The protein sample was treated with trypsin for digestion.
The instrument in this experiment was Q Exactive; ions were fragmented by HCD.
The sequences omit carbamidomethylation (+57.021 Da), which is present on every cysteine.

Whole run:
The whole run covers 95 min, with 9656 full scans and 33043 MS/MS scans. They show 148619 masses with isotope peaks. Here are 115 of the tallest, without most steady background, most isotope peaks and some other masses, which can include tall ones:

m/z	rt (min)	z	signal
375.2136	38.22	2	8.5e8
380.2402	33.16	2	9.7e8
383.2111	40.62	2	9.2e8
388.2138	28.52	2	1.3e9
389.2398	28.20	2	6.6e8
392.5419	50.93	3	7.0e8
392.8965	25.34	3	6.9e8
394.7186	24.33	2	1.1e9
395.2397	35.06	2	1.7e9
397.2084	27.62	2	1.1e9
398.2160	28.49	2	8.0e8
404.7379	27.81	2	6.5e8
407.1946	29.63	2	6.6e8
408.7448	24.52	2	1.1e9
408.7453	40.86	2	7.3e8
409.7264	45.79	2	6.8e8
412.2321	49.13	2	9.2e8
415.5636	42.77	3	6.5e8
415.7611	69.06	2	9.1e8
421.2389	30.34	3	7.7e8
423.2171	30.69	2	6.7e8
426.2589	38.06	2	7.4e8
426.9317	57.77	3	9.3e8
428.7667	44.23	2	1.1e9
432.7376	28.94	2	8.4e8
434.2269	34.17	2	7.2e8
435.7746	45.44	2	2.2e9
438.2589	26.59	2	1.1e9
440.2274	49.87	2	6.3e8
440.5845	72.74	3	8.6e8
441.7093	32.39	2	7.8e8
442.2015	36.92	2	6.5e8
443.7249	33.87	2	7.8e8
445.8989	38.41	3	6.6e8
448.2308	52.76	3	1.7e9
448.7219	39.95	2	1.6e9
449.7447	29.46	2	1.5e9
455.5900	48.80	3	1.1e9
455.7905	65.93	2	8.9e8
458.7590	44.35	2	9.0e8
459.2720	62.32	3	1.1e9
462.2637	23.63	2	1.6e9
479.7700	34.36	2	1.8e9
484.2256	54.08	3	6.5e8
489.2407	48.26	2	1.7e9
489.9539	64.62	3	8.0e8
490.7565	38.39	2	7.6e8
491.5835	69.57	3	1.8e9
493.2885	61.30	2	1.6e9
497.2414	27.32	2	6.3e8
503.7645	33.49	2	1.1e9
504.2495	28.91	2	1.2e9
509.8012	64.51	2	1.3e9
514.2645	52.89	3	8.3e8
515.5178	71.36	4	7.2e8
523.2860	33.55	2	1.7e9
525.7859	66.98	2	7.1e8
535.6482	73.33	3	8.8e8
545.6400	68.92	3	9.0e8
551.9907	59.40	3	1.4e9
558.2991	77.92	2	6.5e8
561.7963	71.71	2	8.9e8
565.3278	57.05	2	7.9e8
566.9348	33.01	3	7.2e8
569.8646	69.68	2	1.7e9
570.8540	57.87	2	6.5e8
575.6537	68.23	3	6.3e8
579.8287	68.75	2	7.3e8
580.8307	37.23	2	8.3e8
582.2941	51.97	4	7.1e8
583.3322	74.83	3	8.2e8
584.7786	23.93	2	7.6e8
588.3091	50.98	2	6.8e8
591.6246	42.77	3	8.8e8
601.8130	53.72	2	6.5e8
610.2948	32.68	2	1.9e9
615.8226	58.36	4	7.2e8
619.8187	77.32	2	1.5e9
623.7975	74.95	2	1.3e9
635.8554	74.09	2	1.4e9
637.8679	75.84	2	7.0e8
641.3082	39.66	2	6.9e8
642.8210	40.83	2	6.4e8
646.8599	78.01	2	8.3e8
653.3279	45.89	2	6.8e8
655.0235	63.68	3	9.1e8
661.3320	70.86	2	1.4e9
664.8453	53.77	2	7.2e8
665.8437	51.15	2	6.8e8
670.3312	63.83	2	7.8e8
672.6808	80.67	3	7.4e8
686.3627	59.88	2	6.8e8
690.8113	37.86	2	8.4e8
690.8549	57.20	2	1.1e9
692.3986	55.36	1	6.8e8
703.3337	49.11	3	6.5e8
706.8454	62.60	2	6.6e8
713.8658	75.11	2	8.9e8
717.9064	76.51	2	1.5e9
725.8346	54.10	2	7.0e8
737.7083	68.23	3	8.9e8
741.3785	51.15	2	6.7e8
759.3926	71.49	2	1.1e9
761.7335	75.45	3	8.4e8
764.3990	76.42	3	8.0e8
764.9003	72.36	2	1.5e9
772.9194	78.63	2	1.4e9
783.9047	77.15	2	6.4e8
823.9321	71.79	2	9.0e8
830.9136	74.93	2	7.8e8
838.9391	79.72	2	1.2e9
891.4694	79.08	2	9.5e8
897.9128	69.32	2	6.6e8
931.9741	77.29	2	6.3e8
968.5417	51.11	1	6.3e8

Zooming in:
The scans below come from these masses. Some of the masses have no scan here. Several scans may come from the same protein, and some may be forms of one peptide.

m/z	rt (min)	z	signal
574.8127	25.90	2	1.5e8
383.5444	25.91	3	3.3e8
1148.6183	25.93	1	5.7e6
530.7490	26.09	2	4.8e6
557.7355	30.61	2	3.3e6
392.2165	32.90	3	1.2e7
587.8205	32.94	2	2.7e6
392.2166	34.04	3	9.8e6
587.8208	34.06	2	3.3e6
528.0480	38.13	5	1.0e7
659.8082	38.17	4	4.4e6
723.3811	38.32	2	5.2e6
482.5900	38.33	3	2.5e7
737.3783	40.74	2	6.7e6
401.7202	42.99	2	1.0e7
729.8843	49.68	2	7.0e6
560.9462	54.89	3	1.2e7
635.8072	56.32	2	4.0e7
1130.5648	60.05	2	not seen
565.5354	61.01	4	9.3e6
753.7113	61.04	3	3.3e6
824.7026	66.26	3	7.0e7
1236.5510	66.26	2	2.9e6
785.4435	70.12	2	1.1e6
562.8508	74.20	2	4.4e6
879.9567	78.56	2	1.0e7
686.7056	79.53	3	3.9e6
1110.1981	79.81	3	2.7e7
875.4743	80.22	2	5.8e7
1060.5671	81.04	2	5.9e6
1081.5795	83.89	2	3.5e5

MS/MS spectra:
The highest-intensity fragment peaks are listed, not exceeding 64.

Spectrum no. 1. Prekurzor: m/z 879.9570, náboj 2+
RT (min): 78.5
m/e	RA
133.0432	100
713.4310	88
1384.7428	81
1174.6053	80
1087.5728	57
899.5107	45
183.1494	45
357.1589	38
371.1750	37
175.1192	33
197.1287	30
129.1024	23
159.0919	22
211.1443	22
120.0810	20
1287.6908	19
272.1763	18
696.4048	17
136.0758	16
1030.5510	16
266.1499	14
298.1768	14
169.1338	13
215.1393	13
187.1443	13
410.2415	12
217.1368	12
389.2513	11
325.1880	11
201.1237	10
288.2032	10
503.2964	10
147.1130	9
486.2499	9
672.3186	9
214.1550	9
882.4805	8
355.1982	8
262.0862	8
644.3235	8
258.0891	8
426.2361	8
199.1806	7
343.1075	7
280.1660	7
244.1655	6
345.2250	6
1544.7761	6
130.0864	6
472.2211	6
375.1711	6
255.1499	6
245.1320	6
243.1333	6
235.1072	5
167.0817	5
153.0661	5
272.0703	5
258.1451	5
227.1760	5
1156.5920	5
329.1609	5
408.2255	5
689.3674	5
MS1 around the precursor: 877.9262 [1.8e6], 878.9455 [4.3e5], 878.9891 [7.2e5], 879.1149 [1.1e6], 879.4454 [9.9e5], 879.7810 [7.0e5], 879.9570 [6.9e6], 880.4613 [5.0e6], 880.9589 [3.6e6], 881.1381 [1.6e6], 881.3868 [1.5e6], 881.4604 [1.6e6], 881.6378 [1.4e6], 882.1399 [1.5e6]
Possible peptides:
1. LTCPLSGMWPINTLR - very strong, 99%
Fragment annotation: [(133.0432, "Imm-C(cam)"), (159.0919, "Imm-W"), (175.1192, "y1+"), (183.1494, "int. PL-CO"), (187.1443, "a2+"), (197.1287, "b2-H2O+"), (201.1237, "int. LS"), (211.1443, "int. PL"), (215.1393, "b2+"), (258.0891, "int. CP"), (258.1451, "int. LSG"), (262.0862, "int. TC"), (280.1660, "int. PLS-H2O"), (288.2032, "y2+"), (298.1768, "int. PLS"), (325.1880, "int. PIN"), (355.1982, "int. PLSG"), (357.1589, "b3-H2O+"), (371.1750, "int. CPL"), (375.1711, "b3+"), (389.2513, "y3+"), (426.2361, "int. PINT"), (472.2211, "b4+"), (503.2964, "y4+"), (672.3186, "int. PLSGMW"), (696.4048, "y6-NH3+"), (713.4310, "y6+"), (882.4805, "y7-NH3+"), (899.5107, "y7+"), (1030.5510, "y8+"), (1087.5728, "y9+"), (1156.5920, "y10-H2O+"), (1174.6053, "y10+"), (1287.6908, "y11+"), (1384.7428, "y12+"), (1544.7761, "y13+")]

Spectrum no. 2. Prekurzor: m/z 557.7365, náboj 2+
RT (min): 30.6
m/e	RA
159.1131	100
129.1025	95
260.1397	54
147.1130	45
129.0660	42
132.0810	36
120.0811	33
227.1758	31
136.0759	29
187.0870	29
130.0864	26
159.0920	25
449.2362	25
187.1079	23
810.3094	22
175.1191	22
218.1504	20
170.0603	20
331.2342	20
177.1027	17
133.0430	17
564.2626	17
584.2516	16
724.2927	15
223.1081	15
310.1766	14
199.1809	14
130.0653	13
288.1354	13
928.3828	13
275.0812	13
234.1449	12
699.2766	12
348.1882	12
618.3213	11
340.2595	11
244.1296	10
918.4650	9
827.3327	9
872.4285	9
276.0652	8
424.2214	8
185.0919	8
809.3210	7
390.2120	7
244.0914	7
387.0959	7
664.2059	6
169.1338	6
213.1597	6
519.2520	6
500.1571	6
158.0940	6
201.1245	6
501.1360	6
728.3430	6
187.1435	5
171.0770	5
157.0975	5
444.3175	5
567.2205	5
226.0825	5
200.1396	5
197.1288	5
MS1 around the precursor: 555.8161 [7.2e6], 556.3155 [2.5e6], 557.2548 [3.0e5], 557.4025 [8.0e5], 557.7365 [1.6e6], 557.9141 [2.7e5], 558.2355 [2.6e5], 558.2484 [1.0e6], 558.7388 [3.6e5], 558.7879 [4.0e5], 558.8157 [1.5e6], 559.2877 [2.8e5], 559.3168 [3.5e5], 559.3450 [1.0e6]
Possible peptides:
1. TWQDCNYK - strong, 90%
2. WTQDCNYK - very weak, 5%
The order of two neighbouring residues is in doubt.
Fragment annotation under the best match: [(129.1025, "y1-H2O+"), (130.0864, "y1-NH3+"), (133.0430, "Imm-C(cam)"), (136.0759, "Imm-Y"), (147.1130, "y1+"), (159.0920, "Imm-W"), (260.1397, "a2+"), (288.1354, "b2+"), (310.1766, "y2+"), (424.2214, "y3+"), (567.2205, "y4-NH3+"), (584.2516, "y4+"), (699.2766, "y5+"), (809.3210, "y6-H2O+"), (810.3094, "y6-NH3+"), (827.3327, "y6+")]

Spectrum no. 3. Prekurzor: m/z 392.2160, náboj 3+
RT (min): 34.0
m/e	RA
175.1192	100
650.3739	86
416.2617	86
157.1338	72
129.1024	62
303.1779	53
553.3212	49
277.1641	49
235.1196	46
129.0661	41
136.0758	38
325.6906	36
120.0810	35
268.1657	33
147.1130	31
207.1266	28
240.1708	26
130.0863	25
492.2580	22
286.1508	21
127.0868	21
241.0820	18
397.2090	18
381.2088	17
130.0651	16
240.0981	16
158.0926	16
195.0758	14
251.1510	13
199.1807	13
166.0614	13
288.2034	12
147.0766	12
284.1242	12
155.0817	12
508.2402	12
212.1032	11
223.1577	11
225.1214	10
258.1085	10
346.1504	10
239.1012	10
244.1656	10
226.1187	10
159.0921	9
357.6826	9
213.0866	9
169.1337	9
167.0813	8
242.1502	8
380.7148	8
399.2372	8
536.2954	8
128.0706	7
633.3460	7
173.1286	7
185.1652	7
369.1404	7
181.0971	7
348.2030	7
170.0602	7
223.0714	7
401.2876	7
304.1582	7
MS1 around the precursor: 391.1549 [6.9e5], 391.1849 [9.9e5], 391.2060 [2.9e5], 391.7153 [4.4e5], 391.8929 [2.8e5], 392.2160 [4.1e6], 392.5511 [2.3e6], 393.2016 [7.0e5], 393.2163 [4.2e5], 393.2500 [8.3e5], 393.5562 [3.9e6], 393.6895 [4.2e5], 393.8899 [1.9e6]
Possible peptides:
1. (+26)-LQEQPHIQR - strong, 90%
Fragment annotation: [(158.0926, "y1-NH3+"), (175.1192, "y1+"), (223.1577, "int. HI-CO"), (226.1187, "int. QP"), (235.1196, "int. PH"), (240.0981, "int. QE-H2O"), (240.1708, "a2+"), (242.1502, "int. IQ"), (251.1510, "int. HI"), (258.1085, "int. QE"), (268.1657, "b2+"), (277.1641, "y4++"), (286.1508, "y2-NH3+"), (303.1779, "y2+"), (325.6906, "y5++"), (348.2030, "int. PHI"), (381.2088, "y6-NH3++"), (397.2090, "b3+"), (399.2372, "y3-NH3+"), (416.2617, "y3+"), (508.2402, "b4-NH3+"), (536.2954, "y4-NH3+"), (553.3212, "y4+"), (633.3460, "y5-NH3+"), (650.3739, "y5+")]

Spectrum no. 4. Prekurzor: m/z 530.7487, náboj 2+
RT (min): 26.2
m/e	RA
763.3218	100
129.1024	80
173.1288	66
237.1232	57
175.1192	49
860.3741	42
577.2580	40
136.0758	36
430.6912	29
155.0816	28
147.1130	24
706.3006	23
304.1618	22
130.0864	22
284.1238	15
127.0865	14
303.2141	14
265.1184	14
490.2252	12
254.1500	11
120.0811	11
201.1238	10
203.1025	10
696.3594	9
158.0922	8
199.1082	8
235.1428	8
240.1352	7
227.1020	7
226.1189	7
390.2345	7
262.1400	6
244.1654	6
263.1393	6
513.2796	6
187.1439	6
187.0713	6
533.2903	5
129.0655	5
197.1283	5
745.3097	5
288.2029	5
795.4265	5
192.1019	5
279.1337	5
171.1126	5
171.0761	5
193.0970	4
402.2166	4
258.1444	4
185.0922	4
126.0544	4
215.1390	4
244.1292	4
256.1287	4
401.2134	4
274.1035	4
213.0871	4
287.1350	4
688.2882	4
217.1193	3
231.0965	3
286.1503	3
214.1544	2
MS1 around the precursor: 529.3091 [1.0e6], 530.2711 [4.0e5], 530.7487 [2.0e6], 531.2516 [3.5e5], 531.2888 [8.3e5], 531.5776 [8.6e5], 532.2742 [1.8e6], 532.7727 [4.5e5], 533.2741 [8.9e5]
Possible peptides:
1. SLPGESGEER - very strong, 99%
Fragment annotation: [(127.0865, "int. PG-CO"), (155.0816, "int. PG"), (158.0922, "y1-NH3+"), (173.1288, "a2+"), (175.1192, "y1+"), (187.0713, "int. GE"), (201.1238, "b2+"), (274.1035, "int. GES"), (284.1238, "int. PGE"), (286.1503, "y2-H2O+"), (287.1350, "y2-NH3+"), (304.1618, "y2+"), (430.6912, "y8++"), (490.2252, "y4+"), (577.2580, "y5+"), (688.2882, "y6-H2O+"), (706.3006, "y6+"), (745.3097, "y7-H2O+"), (763.3218, "y7+"), (860.3741, "y8+")]

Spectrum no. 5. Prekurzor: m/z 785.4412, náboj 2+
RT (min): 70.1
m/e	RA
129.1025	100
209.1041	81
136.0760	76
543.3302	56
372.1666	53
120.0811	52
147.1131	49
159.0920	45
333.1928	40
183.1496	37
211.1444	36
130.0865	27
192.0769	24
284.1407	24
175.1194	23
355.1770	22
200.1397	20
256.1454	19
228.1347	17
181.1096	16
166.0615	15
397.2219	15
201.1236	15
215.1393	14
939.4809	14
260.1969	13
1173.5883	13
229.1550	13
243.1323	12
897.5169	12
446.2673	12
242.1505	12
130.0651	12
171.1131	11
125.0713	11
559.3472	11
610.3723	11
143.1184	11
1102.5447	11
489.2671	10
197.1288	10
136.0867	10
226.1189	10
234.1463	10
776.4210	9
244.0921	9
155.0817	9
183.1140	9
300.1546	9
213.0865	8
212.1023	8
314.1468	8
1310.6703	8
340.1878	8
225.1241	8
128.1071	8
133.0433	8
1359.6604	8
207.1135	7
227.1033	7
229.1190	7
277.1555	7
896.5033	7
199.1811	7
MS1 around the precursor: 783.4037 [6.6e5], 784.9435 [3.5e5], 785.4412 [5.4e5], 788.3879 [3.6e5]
Possible peptides:
1. AHYILN(deam)AQVLGELK - very weak, 35%
2. AHYILNAQ(deam)VLGELK - very weak, 15%
3. AHYILNAQVLGELK via the M+1 peak - very weak, 10%
A deamidated peptide is hard to tell from a heavier isotope of the unmodified one.
Fragment annotation under the best match: [(129.1025, "y1-H2O+"), (130.0865, "y1-NH3+"), (136.0760, "Imm-Y"), (147.1131, "y1+"), (181.1096, "a2+"), (209.1041, "b2+"), (260.1969, "y2+"), (300.1546, "int. LN(deam)A"), (372.1666, "b3+"), (446.2673, "y4+"), (559.3472, "y5+"), (1310.6703, "b12+")]

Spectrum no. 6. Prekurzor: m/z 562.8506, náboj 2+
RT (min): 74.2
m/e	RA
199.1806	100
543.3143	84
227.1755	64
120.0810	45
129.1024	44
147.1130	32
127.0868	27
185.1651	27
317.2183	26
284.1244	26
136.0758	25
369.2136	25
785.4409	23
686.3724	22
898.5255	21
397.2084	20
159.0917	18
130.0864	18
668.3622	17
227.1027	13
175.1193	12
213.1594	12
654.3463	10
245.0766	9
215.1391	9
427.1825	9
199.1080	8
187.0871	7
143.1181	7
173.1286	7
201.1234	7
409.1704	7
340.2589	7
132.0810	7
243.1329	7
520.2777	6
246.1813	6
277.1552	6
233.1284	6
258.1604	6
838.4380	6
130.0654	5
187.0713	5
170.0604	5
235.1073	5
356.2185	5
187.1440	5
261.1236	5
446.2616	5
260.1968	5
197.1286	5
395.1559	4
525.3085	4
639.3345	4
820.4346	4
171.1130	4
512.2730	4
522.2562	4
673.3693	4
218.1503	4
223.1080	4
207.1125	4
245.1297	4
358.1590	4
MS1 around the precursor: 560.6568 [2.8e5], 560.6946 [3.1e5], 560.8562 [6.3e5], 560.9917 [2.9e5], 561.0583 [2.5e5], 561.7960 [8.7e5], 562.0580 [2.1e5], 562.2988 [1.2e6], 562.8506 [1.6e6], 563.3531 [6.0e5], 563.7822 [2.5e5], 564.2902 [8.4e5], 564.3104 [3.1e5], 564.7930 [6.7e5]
Possible peptides:
1. LLLVE(me)PEGIK - strong, 90%
Fragment annotation: [(129.1024, "y1-H2O+"), (130.0864, "y1-NH3+"), (143.1181, "int. GI-CO"), (147.1130, "y1+"), (171.1130, "int. GI"), (185.1651, "int. LV-CO"), (187.0713, "int. EG"), (199.1080, "int. PE-CO"), (199.1806, "a2+"), (213.1594, "int. LV"), (215.1391, "int. VE(me)-CO"), (227.1027, "int. PE"), (227.1755, "b2+"), (243.1329, "int. VE(me)"), (260.1968, "y2+"), (284.1244, "int. PEG"), (317.2183, "y3+"), (340.2589, "b3+"), (356.2185, "int. LVE(me)"), (397.2084, "int. PEGI"), (427.1825, "int. E(me)PEG"), (446.2616, "y4+"), (525.3085, "y5-H2O+"), (543.3143, "y5+"), (668.3622, "y6-H2O+"), (686.3724, "y6+"), (785.4409, "y7+"), (898.5255, "y8+")]

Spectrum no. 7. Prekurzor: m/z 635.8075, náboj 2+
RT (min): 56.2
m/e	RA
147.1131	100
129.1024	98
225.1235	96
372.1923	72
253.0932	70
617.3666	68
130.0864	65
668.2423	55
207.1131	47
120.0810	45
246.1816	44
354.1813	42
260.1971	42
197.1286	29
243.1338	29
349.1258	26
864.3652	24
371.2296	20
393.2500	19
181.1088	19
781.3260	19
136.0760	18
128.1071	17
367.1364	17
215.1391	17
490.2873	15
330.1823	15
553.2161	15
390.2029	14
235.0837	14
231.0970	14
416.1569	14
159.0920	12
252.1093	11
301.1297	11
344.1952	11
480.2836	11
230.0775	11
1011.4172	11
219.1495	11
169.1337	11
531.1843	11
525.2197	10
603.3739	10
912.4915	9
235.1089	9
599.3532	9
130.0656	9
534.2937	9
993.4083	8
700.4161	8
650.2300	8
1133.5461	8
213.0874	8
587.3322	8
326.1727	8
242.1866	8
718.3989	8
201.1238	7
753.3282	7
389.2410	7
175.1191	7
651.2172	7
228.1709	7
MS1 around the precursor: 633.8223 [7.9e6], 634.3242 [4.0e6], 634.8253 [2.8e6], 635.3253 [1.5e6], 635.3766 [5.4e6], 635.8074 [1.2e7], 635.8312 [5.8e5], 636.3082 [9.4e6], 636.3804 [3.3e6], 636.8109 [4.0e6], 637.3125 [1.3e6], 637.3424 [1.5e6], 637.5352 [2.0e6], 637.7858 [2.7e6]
Possible peptides:
1. HDNWDLTELK - very strong, 99%
Fragment annotation: [(129.1024, "y1-H2O+"), (130.0864, "y1-NH3+"), (147.1131, "y1+"), (159.0920, "Imm-W"), (235.0837, "b2-H2O+"), (242.1866, "y2-H2O+"), (253.0932, "b2+"), (260.1971, "y2+"), (349.1258, "b3-H2O+"), (367.1364, "b3+"), (371.2296, "y3-H2O+"), (389.2410, "y3+"), (416.1569, "int. DNW"), (490.2873, "y4+"), (525.2197, "a4+"), (531.1843, "int. DNWD"), (553.2161, "b4+"), (603.3739, "y5+"), (650.2300, "b5-H2O+"), (651.2172, "b5-NH3+"), (668.2423, "b5+"), (718.3989, "y6+"), (753.3282, "a6+"), (781.3260, "b6+"), (864.3652, "b7-H2O+"), (993.4083, "b8-H2O+"), (1011.4172, "b8+"), (1133.5461, "y9+")]

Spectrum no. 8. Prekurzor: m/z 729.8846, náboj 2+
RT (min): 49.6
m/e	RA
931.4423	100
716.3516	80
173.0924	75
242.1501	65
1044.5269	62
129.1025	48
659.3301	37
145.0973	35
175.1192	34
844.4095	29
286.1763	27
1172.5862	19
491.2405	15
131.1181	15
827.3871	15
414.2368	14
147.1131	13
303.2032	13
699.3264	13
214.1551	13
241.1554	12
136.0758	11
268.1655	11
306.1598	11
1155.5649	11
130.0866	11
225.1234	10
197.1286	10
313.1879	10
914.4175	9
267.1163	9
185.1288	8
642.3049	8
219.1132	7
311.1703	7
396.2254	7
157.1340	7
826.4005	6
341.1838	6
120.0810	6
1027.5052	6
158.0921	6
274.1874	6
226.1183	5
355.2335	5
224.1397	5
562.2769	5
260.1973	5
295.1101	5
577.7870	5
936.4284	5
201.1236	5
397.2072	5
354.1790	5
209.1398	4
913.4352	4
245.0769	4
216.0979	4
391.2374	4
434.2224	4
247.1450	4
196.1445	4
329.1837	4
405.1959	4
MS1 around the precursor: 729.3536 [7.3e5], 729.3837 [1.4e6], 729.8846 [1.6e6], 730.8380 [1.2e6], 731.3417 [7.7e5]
Possible peptides:
1. TALQLSQGPAGQMR via the M+1 peak - very strong, 99%
Fragment annotation: [(145.0973, "a2+"), (157.1340, "int. AL-CO"), (158.0921, "y1-NH3+"), (173.0924, "b2+"), (175.1192, "y1+"), (185.1288, "int. AL"), (201.1236, "int. LS"), (214.1551, "int. LQ-CO"), (216.0979, "int. SQ"), (226.1183, "int. GPA"), (242.1501, "int. LQ"), (268.1655, "b3-H2O+"), (286.1763, "b3+"), (306.1598, "y2+"), (311.1703, "int. QLS-H2O"), (313.1879, "int. ALQ"), (329.1837, "int. QLS"), (354.1790, "int. QGPA"), (355.2335, "int. LQL"), (396.2254, "b4-H2O+"), (397.2072, "b4-NH3+"), (414.2368, "b4+"), (434.2224, "y3+"), (491.2405, "y4+"), (562.2769, "y5+"), (577.7870, "y11-H2O++"), (642.3049, "y6-NH3+"), (659.3301, "y6+"), (699.3264, "y7-NH3+"), (716.3516, "y7+"), (827.3871, "y8-NH3+"), (844.4095, "y8+"), (913.4352, "y9-H2O+"), (914.4175, "y9-NH3+"), (931.4423, "y9+"), (1027.5052, "y10-NH3+"), (1044.5269, "y10+"), (1155.5649, "y11-NH3+"), (1172.5862, "y11+")]

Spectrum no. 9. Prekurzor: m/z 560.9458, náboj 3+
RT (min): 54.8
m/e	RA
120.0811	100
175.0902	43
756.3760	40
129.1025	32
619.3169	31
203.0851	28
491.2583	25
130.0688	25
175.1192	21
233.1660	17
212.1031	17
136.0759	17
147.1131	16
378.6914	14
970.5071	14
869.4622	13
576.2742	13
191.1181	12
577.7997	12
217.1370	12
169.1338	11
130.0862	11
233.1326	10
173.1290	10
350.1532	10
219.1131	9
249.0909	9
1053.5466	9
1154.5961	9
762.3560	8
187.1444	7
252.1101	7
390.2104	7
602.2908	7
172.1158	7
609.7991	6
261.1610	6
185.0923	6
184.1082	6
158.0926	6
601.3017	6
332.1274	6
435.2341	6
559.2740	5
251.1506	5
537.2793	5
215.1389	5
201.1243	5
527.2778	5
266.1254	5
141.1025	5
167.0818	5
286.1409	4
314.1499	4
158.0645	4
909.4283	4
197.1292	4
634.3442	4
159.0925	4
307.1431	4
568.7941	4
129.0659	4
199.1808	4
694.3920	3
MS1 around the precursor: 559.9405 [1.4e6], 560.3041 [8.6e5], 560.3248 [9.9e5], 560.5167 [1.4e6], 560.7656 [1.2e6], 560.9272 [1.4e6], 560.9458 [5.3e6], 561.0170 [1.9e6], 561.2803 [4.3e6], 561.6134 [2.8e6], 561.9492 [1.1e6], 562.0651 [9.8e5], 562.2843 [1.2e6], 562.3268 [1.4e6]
Possible peptides:
1. MAFLTM(ox)TLHQGGTTR - very strong, 99%
Fragment annotation: [(120.0811, "Imm-F"), (158.0926, "y1-NH3+"), (175.0902, "a2+"), (175.1192, "y1+"), (187.1444, "int. LT-CO"), (191.1181, "int. AF-CO"), (197.1292, "int. LT-H2O"), (203.0851, "b2+"), (215.1389, "int. LT"), (219.1131, "int. AF"), (233.1660, "int. FL-CO"), (249.0909, "int. TM(ox)"), (251.1506, "int. LH"), (261.1610, "int. FL"), (266.1254, "int. HQ"), (350.1532, "b3+"), (378.6914, "y7++"), (435.2341, "y8++"), (491.2583, "y5+"), (527.2778, "y10-CH4SO++"), (559.2740, "y10++"), (577.7997, "y11-CH4SO++"), (601.3017, "y6-H2O+"), (602.2908, "y6-NH3+"), (609.7991, "y11++"), (619.3169, "y6+"), (756.3760, "y7+"), (869.4622, "y8+"), (970.5071, "y9+"), (1053.5466, "y10-CH4SO+"), (1154.5961, "y11-CH4SO+")]

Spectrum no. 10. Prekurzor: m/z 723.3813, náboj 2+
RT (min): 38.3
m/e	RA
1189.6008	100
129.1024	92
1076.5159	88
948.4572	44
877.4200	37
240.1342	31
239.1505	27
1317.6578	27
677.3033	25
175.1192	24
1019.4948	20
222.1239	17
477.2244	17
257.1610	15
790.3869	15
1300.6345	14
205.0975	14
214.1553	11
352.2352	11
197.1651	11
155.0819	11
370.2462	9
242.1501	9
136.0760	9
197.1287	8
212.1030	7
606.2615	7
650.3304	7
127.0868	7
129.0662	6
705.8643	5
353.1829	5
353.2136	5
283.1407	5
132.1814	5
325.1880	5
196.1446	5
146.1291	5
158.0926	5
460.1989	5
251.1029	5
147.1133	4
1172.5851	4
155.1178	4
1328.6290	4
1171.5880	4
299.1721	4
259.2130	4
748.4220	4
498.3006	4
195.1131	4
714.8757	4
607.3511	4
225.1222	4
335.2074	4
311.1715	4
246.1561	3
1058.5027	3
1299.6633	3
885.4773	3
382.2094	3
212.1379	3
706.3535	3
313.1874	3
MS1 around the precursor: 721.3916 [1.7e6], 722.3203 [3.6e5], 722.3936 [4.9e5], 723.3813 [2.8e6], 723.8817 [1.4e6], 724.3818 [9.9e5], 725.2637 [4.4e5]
Possible peptides:
1. KQLGAASIAECAAR - very strong, 99%
Fragment annotation: [(129.0662, "int. GA"), (158.0926, "y1-NH3+"), (175.1192, "y1+"), (214.1553, "int. QL-CO"), (239.1505, "b2-H2O+"), (240.1342, "b2-NH3+"), (242.1501, "int. QL"), (246.1561, "y2+"), (257.1610, "b2+"), (299.1721, "int. QLG"), (313.1874, "int. LGAA"), (352.2352, "b3-H2O+"), (370.2462, "b3+"), (460.1989, "y4-NH3+"), (477.2244, "y4+"), (498.3006, "b5+"), (606.2615, "y5+"), (650.3304, "y13-H2O++"), (677.3033, "y6+"), (790.3869, "y7+"), (877.4200, "y8+"), (948.4572, "y9+"), (1019.4948, "y10+"), (1058.5027, "y11-H2O+"), (1076.5159, "y11+"), (1171.5880, "y12-H2O+"), (1172.5851, "y12-H2O+ 13C"), (1189.6008, "y12+"), (1300.6345, "y13-NH3+"), (1317.6578, "y13+")]

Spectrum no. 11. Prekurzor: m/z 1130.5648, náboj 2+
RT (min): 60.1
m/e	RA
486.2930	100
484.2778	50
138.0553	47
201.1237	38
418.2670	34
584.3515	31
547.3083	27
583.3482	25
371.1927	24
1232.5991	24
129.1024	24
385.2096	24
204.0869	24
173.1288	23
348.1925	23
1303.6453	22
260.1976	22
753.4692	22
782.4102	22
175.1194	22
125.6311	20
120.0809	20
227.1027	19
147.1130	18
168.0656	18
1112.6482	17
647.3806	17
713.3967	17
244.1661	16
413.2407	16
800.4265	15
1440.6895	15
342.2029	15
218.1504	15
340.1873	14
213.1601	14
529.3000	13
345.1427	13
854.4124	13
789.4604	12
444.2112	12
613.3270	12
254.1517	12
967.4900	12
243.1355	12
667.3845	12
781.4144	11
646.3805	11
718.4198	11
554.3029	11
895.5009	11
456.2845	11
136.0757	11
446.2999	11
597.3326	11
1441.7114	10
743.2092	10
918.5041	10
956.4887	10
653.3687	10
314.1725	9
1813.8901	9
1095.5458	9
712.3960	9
Possible peptides:
1. TVFVSVDAHAHQLSFTTNER via the M+1 peak - strong, 90%
Fragment annotation: [(120.0809, "Imm-F"), (173.1288, "a2+"), (175.1194, "y1+"), (201.1237, "b2+"), (348.1925, "b3+"), (854.4124, "y7+"), (956.4887, "b9+"), (967.4900, "y8+"), (1095.5458, "y9+"), (1232.5991, "y10+"), (1303.6453, "y11+"), (1440.6895, "y12+")]

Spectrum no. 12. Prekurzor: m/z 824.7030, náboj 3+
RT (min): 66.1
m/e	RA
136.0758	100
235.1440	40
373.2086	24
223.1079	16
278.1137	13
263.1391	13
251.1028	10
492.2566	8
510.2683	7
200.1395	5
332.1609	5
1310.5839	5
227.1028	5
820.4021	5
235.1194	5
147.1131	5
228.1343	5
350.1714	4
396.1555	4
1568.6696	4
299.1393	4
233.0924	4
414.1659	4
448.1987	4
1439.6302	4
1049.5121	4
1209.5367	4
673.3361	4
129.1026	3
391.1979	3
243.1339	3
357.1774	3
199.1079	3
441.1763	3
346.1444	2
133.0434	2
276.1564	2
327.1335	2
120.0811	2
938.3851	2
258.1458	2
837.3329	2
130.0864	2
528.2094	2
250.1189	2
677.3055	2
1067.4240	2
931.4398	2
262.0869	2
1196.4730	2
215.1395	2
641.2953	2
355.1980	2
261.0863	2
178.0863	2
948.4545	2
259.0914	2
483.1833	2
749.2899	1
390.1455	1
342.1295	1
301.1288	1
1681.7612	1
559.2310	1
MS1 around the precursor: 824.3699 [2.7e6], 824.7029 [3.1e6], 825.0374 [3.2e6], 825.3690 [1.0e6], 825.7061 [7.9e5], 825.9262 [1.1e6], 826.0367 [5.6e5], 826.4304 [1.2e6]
Possible peptides:
1. VYSYYNLEETCTQFYHPEK via the M+1 peak - very strong, 99%
Fragment annotation: [(120.0811, "Imm-F"), (129.1026, "y1-H2O+"), (130.0864, "y1-NH3+"), (133.0434, "Imm-C(cam)"), (136.0758, "Imm-Y"), (147.1131, "y1+"), (199.1079, "int. PE-CO"), (200.1395, "int. NL-CO"), (215.1395, "int. LE-CO"), (223.1079, "int. YS-CO"), (227.1028, "int. PE"), (228.1343, "int. NL"), (233.0924, "int. YS-H2O"), (235.1194, "int. HP"), (235.1440, "a2+"), (243.1339, "int. LE"), (250.1189, "int. YN-CO"), (251.1028, "int. YS"), (258.1458, "y2-H2O+"), (259.0914, "int. EE"), (262.0869, "int. TC"), (263.1391, "b2+"), (276.1564, "y2+"), (278.1137, "int. YN"), (299.1393, "int. YY-CO"), (301.1288, "int. YH"), (327.1335, "int. YY"), (332.1609, "b3-H2O+"), (350.1714, "b3+"), (355.1980, "y3-H2O+"), (357.1774, "int. NLE"), (373.2086, "y3+"), (390.1455, "int. CTQ"), (391.1979, "int. YNL"), (396.1555, "int. YSY-H2O"), (414.1659, "int. YSY"), (441.1763, "int. YYN"), (448.1987, "int. FYH"), (492.2566, "y4-H2O+"), (510.2683, "y4+"), (528.2094, "int. SYYN"), (673.3361, "y5+"), (820.4021, "y6+"), (931.4398, "y7-NH3+"), (948.4545, "y7+"), (1049.5121, "y8+"), (1209.5367, "y9+"), (1310.5839, "y10+"), (1439.6302, "y11+"), (1568.6696, "y12+"), (1681.7612, "y13+")]

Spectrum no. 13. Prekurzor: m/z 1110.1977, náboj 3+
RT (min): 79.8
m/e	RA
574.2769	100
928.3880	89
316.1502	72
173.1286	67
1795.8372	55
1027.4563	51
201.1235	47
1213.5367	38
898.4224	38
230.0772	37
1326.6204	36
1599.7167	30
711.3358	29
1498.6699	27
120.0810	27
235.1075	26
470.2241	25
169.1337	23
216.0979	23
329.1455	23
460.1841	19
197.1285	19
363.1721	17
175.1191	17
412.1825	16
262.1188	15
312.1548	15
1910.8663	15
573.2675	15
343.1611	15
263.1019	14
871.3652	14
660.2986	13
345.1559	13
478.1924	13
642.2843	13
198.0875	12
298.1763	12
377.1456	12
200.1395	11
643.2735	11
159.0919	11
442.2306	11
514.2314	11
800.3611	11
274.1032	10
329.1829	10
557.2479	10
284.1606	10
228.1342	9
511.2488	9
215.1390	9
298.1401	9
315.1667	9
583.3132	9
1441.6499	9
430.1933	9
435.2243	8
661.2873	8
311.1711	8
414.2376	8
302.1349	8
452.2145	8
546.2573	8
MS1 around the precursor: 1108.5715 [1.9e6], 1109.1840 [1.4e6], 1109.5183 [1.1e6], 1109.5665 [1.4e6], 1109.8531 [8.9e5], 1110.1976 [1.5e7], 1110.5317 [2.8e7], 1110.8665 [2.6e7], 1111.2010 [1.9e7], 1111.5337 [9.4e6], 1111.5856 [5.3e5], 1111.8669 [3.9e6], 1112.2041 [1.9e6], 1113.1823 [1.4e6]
Possible peptides:
1. SLDFNTLVDNISVDPVTGDLWVGCHPNGMR - very strong, 98%
Fragment annotation: [(120.0810, "Imm-F"), (159.0919, "Imm-W"), (169.1337, "int. PV-CO"), (173.1286, "a2+"), (175.1191, "y1+"), (197.1285, "int. PV"), (198.0875, "int. NT-H2O"), (200.1395, "int. NI-CO"), (201.1235, "b2+"), (215.1390, "int. TL"), (216.0979, "int. NT"), (228.1342, "int. NI"), (230.0772, "int. DN"), (235.1075, "int. DF-CO"), (262.1188, "int. FN"), (263.1019, "int. DF"), (274.1032, "int. TGD"), (298.1401, "b3-H2O+"), (298.1763, "int. PVT"), (302.1349, "int. SVD"), (311.1711, "int. NTL-H2O"), (312.1548, "int. VDP"), (315.1667, "int. NIS"), (316.1502, "b3+"), (329.1455, "int. VDN"), (329.1829, "int. NTL"), (343.1611, "int. DNI"), (377.1456, "int. DFN"), (414.2376, "int. NISV"), (430.1933, "int. DNIS"), (442.2306, "int. LVDN"), (470.2241, "int. PVTGD"), (478.1924, "int. DFNT"), (514.2314, "y9++"), (557.2479, "y5-NH3+"), (574.2769, "y5+"), (583.3132, "int. PVTGDL"), (660.2986, "b6-H2O+"), (661.2873, "b6-NH3+"), (711.3358, "y6+"), (800.3611, "y14++"), (871.3652, "y7+"), (898.4224, "y16++"), (928.3880, "y8+"), (1027.4563, "y9+"), (1213.5367, "y10+"), (1326.6204, "y11+"), (1441.6499, "y12+"), (1498.6699, "y13+"), (1599.7167, "y14+"), (1795.8372, "y16+"), (1910.8663, "y17+")]

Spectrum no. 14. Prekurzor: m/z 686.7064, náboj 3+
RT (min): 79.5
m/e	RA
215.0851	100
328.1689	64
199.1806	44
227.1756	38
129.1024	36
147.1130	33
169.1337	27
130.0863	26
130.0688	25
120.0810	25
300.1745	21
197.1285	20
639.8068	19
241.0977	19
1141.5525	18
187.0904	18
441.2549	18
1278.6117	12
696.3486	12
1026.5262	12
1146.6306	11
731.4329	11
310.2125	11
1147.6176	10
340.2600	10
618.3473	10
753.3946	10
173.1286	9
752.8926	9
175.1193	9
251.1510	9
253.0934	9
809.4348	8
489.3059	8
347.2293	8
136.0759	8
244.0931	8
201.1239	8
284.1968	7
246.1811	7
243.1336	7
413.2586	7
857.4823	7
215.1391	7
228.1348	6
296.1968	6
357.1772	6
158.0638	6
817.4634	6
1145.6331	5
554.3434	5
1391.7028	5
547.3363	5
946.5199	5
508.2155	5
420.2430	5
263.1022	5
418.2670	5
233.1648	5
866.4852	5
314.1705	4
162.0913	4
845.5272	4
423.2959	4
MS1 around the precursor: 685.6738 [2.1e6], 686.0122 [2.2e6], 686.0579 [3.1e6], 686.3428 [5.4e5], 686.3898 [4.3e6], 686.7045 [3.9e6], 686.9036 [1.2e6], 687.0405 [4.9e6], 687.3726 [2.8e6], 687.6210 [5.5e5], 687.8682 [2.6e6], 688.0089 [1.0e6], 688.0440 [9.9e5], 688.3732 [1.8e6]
Possible peptides:
1. (+26)-MGLLLLLHDTDRFSSSVK - strong, 90%
Fragment annotation: [(120.0810, "Imm-F"), (129.1024, "y1-H2O+"), (130.0688, "a1+"), (130.0863, "y1-NH3+"), (147.1130, "y1+"), (158.0638, "b1+"), (187.0904, "a2+"), (199.1806, "int. LL-CO"), (215.0851, "b2+"), (227.1756, "int. LL"), (246.1811, "y2+"), (251.1510, "int. LH"), (253.0934, "int. HD"), (284.1968, "int. GLL"), (300.1745, "a3+"), (328.1689, "b3+"), (340.2600, "int. LLL"), (413.2586, "a4+"), (420.2430, "y4+"), (441.2549, "b4+"), (554.3434, "b5+"), (639.8068, "y11++"), (696.3486, "y12++"), (752.8926, "y13++"), (753.3946, "y13++ 13C"), (809.4348, "y14++"), (1026.5262, "y9+"), (1141.5525, "y10+"), (1278.6117, "y11+"), (1391.7028, "y12+")]

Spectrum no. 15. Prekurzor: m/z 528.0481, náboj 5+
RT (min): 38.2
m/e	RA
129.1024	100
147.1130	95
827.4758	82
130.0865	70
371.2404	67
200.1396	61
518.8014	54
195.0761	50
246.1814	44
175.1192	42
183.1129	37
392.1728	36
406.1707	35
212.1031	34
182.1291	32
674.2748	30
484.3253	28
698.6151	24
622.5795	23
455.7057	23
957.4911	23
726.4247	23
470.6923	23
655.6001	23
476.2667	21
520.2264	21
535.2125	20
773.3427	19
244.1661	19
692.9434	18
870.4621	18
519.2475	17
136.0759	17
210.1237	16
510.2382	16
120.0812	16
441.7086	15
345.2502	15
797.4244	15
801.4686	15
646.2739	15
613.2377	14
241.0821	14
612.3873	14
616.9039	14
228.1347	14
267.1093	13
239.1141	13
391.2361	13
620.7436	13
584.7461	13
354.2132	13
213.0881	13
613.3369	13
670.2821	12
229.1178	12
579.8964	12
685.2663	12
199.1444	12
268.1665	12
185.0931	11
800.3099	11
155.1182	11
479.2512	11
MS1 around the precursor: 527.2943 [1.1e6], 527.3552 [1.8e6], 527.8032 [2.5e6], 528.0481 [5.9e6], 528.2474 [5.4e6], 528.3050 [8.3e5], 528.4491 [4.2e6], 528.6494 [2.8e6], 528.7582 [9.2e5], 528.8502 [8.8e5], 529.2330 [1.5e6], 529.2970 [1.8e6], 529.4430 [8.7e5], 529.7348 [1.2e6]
Possible peptides:
1. VGDRDTEHEEGNEETHEVEVVVK - strong, 90%
Fragment annotation: [(129.1024, "a2+"), (130.0865, "y1-NH3+"), (147.1130, "y1+"), (246.1814, "y2+"), (345.2502, "y3+"), (455.7057, "b8++"), (520.2264, "b9++"), (584.7461, "b10++"), (655.6001, "b17+++"), (670.2821, "b12++"), (773.3427, "b7+"), (801.4686, "y7+")]
Likely also present: QVTNQLPVR (2+, m/z 527.80): y1+ 175.1192, b2+ 228.1347, y3+ 371.2404, y4+ 484.3253, y5+ 612.3873, y6+ 726.4247, y7+ 827.4758

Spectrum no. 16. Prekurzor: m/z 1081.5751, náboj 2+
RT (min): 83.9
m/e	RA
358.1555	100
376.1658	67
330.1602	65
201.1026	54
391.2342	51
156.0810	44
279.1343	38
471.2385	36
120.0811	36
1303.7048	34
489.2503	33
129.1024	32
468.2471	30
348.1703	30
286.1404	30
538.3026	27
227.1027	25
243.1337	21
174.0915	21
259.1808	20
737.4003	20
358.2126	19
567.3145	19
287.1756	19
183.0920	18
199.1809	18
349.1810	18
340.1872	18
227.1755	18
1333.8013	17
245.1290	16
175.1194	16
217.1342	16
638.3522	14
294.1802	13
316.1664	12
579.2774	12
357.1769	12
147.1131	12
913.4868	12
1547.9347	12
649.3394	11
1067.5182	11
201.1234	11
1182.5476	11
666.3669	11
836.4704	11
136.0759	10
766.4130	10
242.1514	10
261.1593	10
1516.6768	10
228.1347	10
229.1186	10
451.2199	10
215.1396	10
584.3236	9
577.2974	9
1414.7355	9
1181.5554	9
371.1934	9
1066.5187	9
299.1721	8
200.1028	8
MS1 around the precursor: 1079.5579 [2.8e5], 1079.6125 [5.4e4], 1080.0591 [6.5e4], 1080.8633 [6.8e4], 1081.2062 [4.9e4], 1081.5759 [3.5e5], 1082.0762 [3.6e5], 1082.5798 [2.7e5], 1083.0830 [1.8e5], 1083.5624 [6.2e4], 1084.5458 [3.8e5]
Possible peptides:
1. (ac)-WFLLEQPEIQVAQFPFK - strong, 85%
Fragment annotation: [(120.0811, "Imm-F"), (129.1024, "y1-H2O+"), (147.1131, "y1+"), (199.1809, "int. LL-CO"), (200.1028, "int. AQ"), (201.1026, "a1+"), (215.1396, "int. LE-CO"), (217.1342, "int. FP-CO"), (227.1027, "int. PE"), (227.1755, "int. LL"), (228.1347, "int. QV"), (242.1514, "int. IQ"), (243.1337, "int. LE"), (245.1290, "int. FP"), (261.1593, "int. FL"), (294.1802, "y2+"), (299.1721, "int. QVA"), (340.1872, "int. PEI"), (348.1703, "a2+"), (358.1555, "b2-H2O+"), (371.1934, "int. LEQ"), (376.1658, "b2+"), (391.2342, "y3+"), (468.2471, "int. LEQP"), (471.2385, "b3-H2O+"), (489.2503, "b3+"), (538.3026, "y4+"), (567.3145, "int. PEIQV"), (584.3236, "b4-H2O+"), (638.3522, "int. PEIQVA"), (649.3394, "y5-NH3+"), (666.3669, "y5+"), (737.4003, "y6+"), (836.4704, "y7+"), (1067.5182, "b8-H2O+"), (1303.7048, "y11+"), (1414.7355, "y12-NH3+")]

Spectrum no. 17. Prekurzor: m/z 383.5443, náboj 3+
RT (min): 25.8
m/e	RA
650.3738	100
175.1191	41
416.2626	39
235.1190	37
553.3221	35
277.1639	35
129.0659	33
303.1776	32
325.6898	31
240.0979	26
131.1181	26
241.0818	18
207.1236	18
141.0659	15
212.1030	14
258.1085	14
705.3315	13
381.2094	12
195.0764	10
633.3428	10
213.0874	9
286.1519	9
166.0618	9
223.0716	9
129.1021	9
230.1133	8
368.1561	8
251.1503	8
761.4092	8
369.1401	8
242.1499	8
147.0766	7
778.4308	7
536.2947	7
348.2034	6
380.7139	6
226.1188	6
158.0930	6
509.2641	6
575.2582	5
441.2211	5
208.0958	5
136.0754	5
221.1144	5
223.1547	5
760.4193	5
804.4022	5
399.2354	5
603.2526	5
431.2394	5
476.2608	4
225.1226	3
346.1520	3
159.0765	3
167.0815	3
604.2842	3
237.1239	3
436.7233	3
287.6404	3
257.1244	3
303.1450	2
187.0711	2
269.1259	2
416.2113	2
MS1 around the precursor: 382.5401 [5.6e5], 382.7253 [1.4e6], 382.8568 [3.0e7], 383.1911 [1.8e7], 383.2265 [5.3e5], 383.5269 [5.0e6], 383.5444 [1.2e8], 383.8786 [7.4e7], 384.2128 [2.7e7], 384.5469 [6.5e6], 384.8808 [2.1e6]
Compared with scan 3, the neutral mass is about 26.02 Da lighter. Recurring here: that scan's y1+, y2+, y3+, y4+, y4++, y5+ and y5++. Shifted by that mass: that scan's b2+ to 242.1499.
Possible peptides:
1. LQEQPHIQR - very strong, 99%
Fragment annotation: [(158.0930, "y1-NH3+"), (175.1191, "y1+"), (207.1236, "int. PH-CO"), (223.1547, "int. HI-CO"), (225.1226, "b2-NH3+"), (226.1188, "int. QP"), (230.1133, "int. QE-CO"), (235.1190, "int. PH"), (240.0979, "int. QE-H2O"), (242.1499, "b2+"), (251.1503, "int. HI"), (258.1085, "int. QE"), (277.1639, "y4++"), (286.1519, "y2-NH3+"), (303.1776, "y2+"), (325.6898, "y5++"), (348.2034, "int. PHI"), (381.2094, "y6-NH3++"), (399.2354, "y3-NH3+"), (416.2626, "y3+"), (476.2608, "int. QPHI"), (509.2641, "y8-H2O++"), (536.2947, "y4-NH3+"), (553.3221, "y4+"), (633.3428, "y5-NH3+"), (650.3738, "y5+"), (761.4092, "y6-NH3+"), (778.4308, "y6+")]

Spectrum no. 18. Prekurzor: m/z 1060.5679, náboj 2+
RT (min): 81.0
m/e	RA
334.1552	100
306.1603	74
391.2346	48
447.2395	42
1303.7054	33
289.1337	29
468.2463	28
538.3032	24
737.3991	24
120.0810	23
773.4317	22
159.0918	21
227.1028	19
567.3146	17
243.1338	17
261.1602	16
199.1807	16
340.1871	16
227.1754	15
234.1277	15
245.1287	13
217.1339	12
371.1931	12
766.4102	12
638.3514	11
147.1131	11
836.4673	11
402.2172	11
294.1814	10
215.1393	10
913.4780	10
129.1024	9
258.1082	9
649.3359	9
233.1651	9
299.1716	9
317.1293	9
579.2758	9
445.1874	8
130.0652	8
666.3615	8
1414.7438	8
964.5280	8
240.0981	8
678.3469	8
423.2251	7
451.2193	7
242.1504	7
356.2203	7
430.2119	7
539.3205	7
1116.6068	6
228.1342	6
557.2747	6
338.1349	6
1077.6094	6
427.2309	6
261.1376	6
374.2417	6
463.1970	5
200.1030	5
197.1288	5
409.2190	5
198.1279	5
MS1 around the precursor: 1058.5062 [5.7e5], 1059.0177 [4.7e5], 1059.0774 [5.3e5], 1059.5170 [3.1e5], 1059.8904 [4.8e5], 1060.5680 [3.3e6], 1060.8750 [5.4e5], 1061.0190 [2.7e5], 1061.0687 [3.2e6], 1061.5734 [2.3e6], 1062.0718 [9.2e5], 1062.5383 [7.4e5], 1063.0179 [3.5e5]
Against scan 16, this peptide measures about 42.01 Da lighter. The peaks in common include scan 16's y1+, y2+, y3+, y4+, y5+, y6+, y7+ and y11+. Shifted by that mass: that scan's b2+ to 334.1552, b3+ to 447.2395.
Possible peptides:
1. WFLLEQPEIQVAQFPFK - very strong, 99%
Fragment annotation: [(120.0810, "Imm-F"), (129.1024, "y1-H2O+"), (147.1131, "y1+"), (159.0918, "Imm-W"), (199.1807, "int. LL-CO"), (200.1030, "int. AQ"), (215.1393, "int. LE-CO"), (217.1339, "int. FP-CO"), (227.1028, "int. PE"), (227.1754, "int. LL"), (228.1342, "int. QV"), (233.1651, "int. FL-CO"), (240.0981, "int. EQ-H2O"), (242.1504, "int. IQ"), (243.1338, "int. LE"), (245.1287, "int. FP"), (258.1082, "int. EQ"), (261.1602, "int. FL"), (294.1814, "y2+"), (299.1716, "int. QVA"), (306.1603, "a2+"), (334.1552, "b2+"), (340.1871, "int. PEI"), (356.2203, "int. LLE"), (371.1931, "int. LEQ"), (374.2417, "int. FLL"), (391.2346, "y3+"), (427.2309, "int. QVAQ"), (447.2395, "b3+"), (468.2463, "int. LEQP"), (538.3032, "y4+"), (567.3146, "int. PEIQV"), (638.3514, "int. PEIQVA"), (649.3359, "y5-NH3+"), (666.3615, "y5+"), (737.3991, "y6+"), (836.4673, "y7+"), (964.5280, "y8+"), (1077.6094, "y9+"), (1303.7054, "y11+"), (1414.7438, "y12-NH3+")]

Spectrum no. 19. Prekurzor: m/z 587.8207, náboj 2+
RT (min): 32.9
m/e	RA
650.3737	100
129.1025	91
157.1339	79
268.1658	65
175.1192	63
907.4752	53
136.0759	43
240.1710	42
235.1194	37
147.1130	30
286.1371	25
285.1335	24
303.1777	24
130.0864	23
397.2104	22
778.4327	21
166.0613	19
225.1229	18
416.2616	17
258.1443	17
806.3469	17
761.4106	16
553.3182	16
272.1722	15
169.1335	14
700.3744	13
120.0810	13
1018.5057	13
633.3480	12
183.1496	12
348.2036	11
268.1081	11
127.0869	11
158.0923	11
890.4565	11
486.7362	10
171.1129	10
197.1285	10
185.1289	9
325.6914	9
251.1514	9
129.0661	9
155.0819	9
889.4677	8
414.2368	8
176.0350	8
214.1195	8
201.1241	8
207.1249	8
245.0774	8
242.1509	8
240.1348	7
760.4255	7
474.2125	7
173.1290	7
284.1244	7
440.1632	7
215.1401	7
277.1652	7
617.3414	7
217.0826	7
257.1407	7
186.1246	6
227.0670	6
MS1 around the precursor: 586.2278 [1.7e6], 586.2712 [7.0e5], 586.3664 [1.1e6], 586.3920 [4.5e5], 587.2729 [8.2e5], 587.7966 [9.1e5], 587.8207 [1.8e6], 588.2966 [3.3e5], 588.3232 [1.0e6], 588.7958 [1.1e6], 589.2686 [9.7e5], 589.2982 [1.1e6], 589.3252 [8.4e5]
The same neutral mass as scan 3, in a different charge state. Recurring here: scan 3's b3+, y1+, y2+, y3+, y4+, y4++, y5+ and y5++.
Possible peptides:
1. (+26)-LQEQPHIQR - strong, 90%
Fragment annotation: [(158.0923, "y1-NH3+"), (175.1192, "y1+"), (207.1249, "int. PH-CO"), (235.1194, "int. PH"), (240.1710, "a2+"), (242.1509, "int. IQ"), (251.1514, "int. HI"), (268.1658, "b2+"), (277.1652, "y4++"), (303.1777, "y2+"), (325.6914, "y5++"), (348.2036, "int. PHI"), (397.2104, "b3+"), (416.2616, "y3+"), (553.3182, "y4+"), (633.3480, "y5-NH3+"), (650.3737, "y5+"), (761.4106, "y6-NH3+"), (778.4327, "y6+"), (889.4677, "y7-H2O+"), (890.4565, "y7-NH3+"), (907.4752, "y7+"), (1018.5057, "y8-NH3+")]

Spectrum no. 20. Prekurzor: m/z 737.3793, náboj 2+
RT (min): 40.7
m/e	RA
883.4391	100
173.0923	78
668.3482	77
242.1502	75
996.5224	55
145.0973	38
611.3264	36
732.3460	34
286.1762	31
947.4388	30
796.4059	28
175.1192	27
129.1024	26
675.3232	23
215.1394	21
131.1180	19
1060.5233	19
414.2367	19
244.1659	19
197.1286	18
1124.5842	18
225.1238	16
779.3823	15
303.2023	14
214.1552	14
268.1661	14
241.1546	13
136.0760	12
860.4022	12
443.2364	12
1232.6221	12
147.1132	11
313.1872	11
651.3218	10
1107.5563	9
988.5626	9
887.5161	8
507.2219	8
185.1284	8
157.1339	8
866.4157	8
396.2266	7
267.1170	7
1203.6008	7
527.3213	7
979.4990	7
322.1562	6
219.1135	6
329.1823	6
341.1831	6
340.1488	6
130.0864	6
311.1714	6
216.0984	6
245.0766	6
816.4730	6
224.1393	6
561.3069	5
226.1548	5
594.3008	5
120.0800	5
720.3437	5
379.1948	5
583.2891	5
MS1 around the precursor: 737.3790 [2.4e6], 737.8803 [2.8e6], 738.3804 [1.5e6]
Possible peptides:
1. TALQLSQGPAGQM(ox)R - very strong, 99%
Fragment annotation: [(145.0973, "a2+"), (173.0923, "b2+"), (175.1192, "y1+"), (268.1661, "b3-H2O+"), (286.1762, "b3+"), (311.1714, "int. QLS-H2O"), (313.1872, "int. ALQ"), (322.1562, "y2+"), (329.1823, "int. QLS"), (396.2266, "b4-H2O+"), (414.2367, "b4+"), (443.2364, "y4-CH4SO+"), (527.3213, "b5+"), (611.3264, "y6-CH4SO+"), (668.3482, "y7-CH4SO+"), (675.3232, "y6+"), (732.3460, "y7+"), (796.4059, "y8-CH4SO+"), (860.4022, "y8+"), (883.4391, "y9-CH4SO+"), (947.4388, "y9+"), (996.5224, "y10-CH4SO+"), (1060.5233, "y10+"), (1124.5842, "y11-CH4SO+")]

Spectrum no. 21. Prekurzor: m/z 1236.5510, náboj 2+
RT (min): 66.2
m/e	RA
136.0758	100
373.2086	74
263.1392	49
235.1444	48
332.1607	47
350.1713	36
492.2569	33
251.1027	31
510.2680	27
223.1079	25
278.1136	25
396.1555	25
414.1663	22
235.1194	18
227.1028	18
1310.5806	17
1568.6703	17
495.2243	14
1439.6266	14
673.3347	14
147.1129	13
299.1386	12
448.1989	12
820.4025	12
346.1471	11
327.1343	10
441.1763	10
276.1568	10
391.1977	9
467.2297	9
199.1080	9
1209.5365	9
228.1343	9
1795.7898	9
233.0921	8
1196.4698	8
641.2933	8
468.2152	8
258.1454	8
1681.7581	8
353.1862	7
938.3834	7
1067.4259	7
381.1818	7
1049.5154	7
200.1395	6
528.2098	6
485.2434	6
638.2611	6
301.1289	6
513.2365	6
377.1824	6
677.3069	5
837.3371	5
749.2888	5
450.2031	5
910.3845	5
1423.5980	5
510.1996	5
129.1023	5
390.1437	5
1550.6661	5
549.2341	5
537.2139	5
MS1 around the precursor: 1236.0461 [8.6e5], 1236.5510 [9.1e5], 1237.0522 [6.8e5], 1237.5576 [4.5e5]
Possible peptides:
1. VYSYYNLEETCTQFYHPEK via the M+1 peak - very strong, 99%
Fragment annotation: [(129.1023, "y1-H2O+"), (136.0758, "Imm-Y"), (147.1129, "y1+"), (199.1080, "int. PE-CO"), (200.1395, "int. NL-CO"), (223.1079, "int. YS-CO"), (227.1028, "int. PE"), (228.1343, "int. NL"), (233.0921, "int. YS-H2O"), (235.1194, "int. HP"), (235.1444, "a2+"), (251.1027, "int. YS"), (258.1454, "y2-H2O+"), (263.1392, "b2+"), (276.1568, "y2+"), (278.1136, "int. YN"), (299.1386, "int. YY-CO"), (301.1289, "int. YH"), (327.1343, "int. YY"), (332.1607, "b3-H2O+"), (350.1713, "b3+"), (373.2086, "y3+"), (377.1824, "int. TQF"), (390.1437, "int. CTQ"), (391.1977, "int. YNL"), (396.1555, "int. YSY-H2O"), (414.1663, "int. YSY"), (441.1763, "int. YYN"), (448.1989, "int. FYH"), (485.2434, "a4+"), (492.2569, "y4-H2O+"), (495.2243, "b4-H2O+"), (510.2680, "y4+"), (513.2365, "b4+"), (528.2098, "int. SYYN"), (537.2139, "int. CTQF"), (673.3347, "y5+"), (820.4025, "y6+"), (1049.5154, "y8+"), (1209.5365, "y9+"), (1310.5806, "y10+"), (1439.6266, "y11+"), (1550.6661, "y12-H2O+"), (1568.6703, "y12+"), (1681.7581, "y13+"), (1795.7898, "y14+")]

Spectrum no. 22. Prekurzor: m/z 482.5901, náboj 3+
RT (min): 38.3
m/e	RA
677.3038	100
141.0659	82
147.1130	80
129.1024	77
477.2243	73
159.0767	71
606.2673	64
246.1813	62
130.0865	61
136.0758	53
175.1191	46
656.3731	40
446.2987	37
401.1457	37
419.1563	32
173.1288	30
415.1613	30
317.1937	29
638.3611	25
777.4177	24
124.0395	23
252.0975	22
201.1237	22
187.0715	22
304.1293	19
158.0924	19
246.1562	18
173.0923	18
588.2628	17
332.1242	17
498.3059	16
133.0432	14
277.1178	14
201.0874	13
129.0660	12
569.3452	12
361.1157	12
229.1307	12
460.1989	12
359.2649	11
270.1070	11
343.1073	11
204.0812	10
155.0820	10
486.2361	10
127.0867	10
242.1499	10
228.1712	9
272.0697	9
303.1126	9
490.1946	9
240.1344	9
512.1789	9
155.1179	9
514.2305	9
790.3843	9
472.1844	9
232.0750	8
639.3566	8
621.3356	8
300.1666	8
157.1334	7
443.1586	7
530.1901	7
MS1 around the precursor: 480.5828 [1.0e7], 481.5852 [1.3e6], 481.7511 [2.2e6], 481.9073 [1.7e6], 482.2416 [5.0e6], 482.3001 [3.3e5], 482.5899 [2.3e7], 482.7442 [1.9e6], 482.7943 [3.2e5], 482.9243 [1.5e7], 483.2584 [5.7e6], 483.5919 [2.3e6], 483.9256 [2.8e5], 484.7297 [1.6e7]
The same neutral mass as scan 10, in a different charge state and at about the same time. The peaks in common include scan 10's b5+, y1+, y2+, y4+, y5+, y6+ and y7+.
Possible peptides:
1. KQLGAASIAECAAR - very strong, 99%
Fragment annotation: [(133.0432, "Imm-C(cam)"), (158.0924, "y1-NH3+"), (175.1191, "y1+"), (229.1307, "y2-NH3+"), (240.1344, "b2-NH3+"), (242.1499, "int. LGA"), (246.1562, "y2+"), (300.1666, "y3-NH3+"), (303.1126, "int. CAA"), (317.1937, "y3+"), (343.1073, "int. AEC-H2O"), (361.1157, "int. AEC"), (460.1989, "y4-NH3+"), (477.2243, "y4+"), (498.3059, "b5+"), (569.3452, "b6+"), (606.2673, "y5+"), (638.3611, "b7-H2O+"), (656.3731, "b7+"), (677.3038, "y6+"), (790.3843, "y7+")]

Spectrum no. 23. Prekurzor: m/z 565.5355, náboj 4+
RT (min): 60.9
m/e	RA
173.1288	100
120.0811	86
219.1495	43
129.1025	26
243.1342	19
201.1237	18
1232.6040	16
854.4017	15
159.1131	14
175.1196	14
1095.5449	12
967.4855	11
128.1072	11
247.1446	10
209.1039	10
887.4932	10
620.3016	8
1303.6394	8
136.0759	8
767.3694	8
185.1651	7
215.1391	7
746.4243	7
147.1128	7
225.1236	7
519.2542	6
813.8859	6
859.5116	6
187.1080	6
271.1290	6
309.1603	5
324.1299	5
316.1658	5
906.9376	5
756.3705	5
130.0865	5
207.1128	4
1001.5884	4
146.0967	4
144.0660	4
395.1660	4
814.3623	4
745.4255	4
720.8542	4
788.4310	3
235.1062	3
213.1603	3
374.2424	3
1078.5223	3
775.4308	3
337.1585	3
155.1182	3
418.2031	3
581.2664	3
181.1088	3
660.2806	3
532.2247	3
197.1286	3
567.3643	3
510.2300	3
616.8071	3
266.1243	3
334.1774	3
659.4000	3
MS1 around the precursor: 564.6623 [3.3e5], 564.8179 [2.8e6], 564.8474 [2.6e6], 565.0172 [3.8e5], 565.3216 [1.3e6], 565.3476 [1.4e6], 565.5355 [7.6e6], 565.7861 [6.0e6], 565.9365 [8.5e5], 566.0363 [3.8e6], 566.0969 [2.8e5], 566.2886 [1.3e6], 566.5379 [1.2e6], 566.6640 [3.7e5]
Possible peptides:
1. TVFVSVDAHAHQLSFTTNER - very strong, 99%
Fragment annotation: [(120.0811, "Imm-F"), (159.1131, "int. VS-CO"), (173.1288, "a2+"), (175.1196, "y1+"), (181.1088, "int. AH-CO"), (187.1080, "int. VS"), (201.1237, "b2+"), (207.1128, "int. SF-CO"), (209.1039, "int. AH"), (219.1495, "int. VF-CO"), (235.1062, "int. SF"), (247.1446, "int. VF"), (266.1243, "int. HQ"), (316.1658, "int. FVS-H2O"), (324.1299, "int. DAH"), (334.1774, "int. FVS"), (395.1660, "int. DAHA"), (418.2031, "y3+"), (519.2542, "y4+"), (616.8071, "y10++"), (620.3016, "y5+"), (720.8542, "y12++"), (756.3705, "y13++"), (767.3694, "y6+"), (813.8859, "y14++"), (854.4017, "y7+"), (906.9376, "y16++"), (967.4855, "y8+"), (1078.5223, "y9-NH3+"), (1095.5449, "y9+"), (1232.6040, "y10+"), (1303.6394, "y11+")]

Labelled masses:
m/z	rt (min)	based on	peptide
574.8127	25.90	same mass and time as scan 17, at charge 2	LQEQPHIQR
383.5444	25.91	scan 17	LQEQPHIQR
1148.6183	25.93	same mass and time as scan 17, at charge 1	LQEQPHIQR
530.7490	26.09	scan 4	SLPGESGEER
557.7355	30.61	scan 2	TWQDCNYK
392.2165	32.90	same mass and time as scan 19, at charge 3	(+26)-LQEQPHIQR
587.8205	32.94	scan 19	(+26)-LQEQPHIQR
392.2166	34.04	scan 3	(+26)-LQEQPHIQR
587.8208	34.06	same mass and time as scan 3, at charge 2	(+26)-LQEQPHIQR
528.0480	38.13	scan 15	VGDRDTEHEEGNEETHEVEVVVK
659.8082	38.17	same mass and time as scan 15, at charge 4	VGDRDTEHEEGNEETHEVEVVVK
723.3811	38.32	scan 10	KQLGAASIAECAAR
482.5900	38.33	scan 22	KQLGAASIAECAAR
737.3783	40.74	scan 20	TALQLSQGPAGQM(ox)R
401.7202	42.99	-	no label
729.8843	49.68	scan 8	TALQLSQGPAGQMR via the M+1 peak
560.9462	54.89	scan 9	MAFLTM(ox)TLHQGGTTR
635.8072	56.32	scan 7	HDNWDLTELK
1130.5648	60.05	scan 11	TVFVSVDAHAHQLSFTTNER via the M+1 peak
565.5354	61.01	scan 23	TVFVSVDAHAHQLSFTTNER
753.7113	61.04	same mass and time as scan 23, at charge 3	TVFVSVDAHAHQLSFTTNER
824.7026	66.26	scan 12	VYSYYNLEETCTQFYHPEK via the M+1 peak
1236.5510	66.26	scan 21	VYSYYNLEETCTQFYHPEK via the M+1 peak
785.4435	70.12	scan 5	AHYILN(deam)AQVLGELK (only a guess)
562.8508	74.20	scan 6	LLLVE(me)PEGIK
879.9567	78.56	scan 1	LTCPLSGMWPINTLR
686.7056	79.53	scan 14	(+26)-MGLLLLLHDTDRFSSSVK
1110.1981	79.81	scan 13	SLDFNTLVDNISVDPVTGDLWVGCHPNGMR
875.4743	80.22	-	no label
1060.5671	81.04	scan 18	WFLLEQPEIQVAQFPFK
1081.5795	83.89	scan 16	(ac)-WFLLEQPEIQVAQFPFK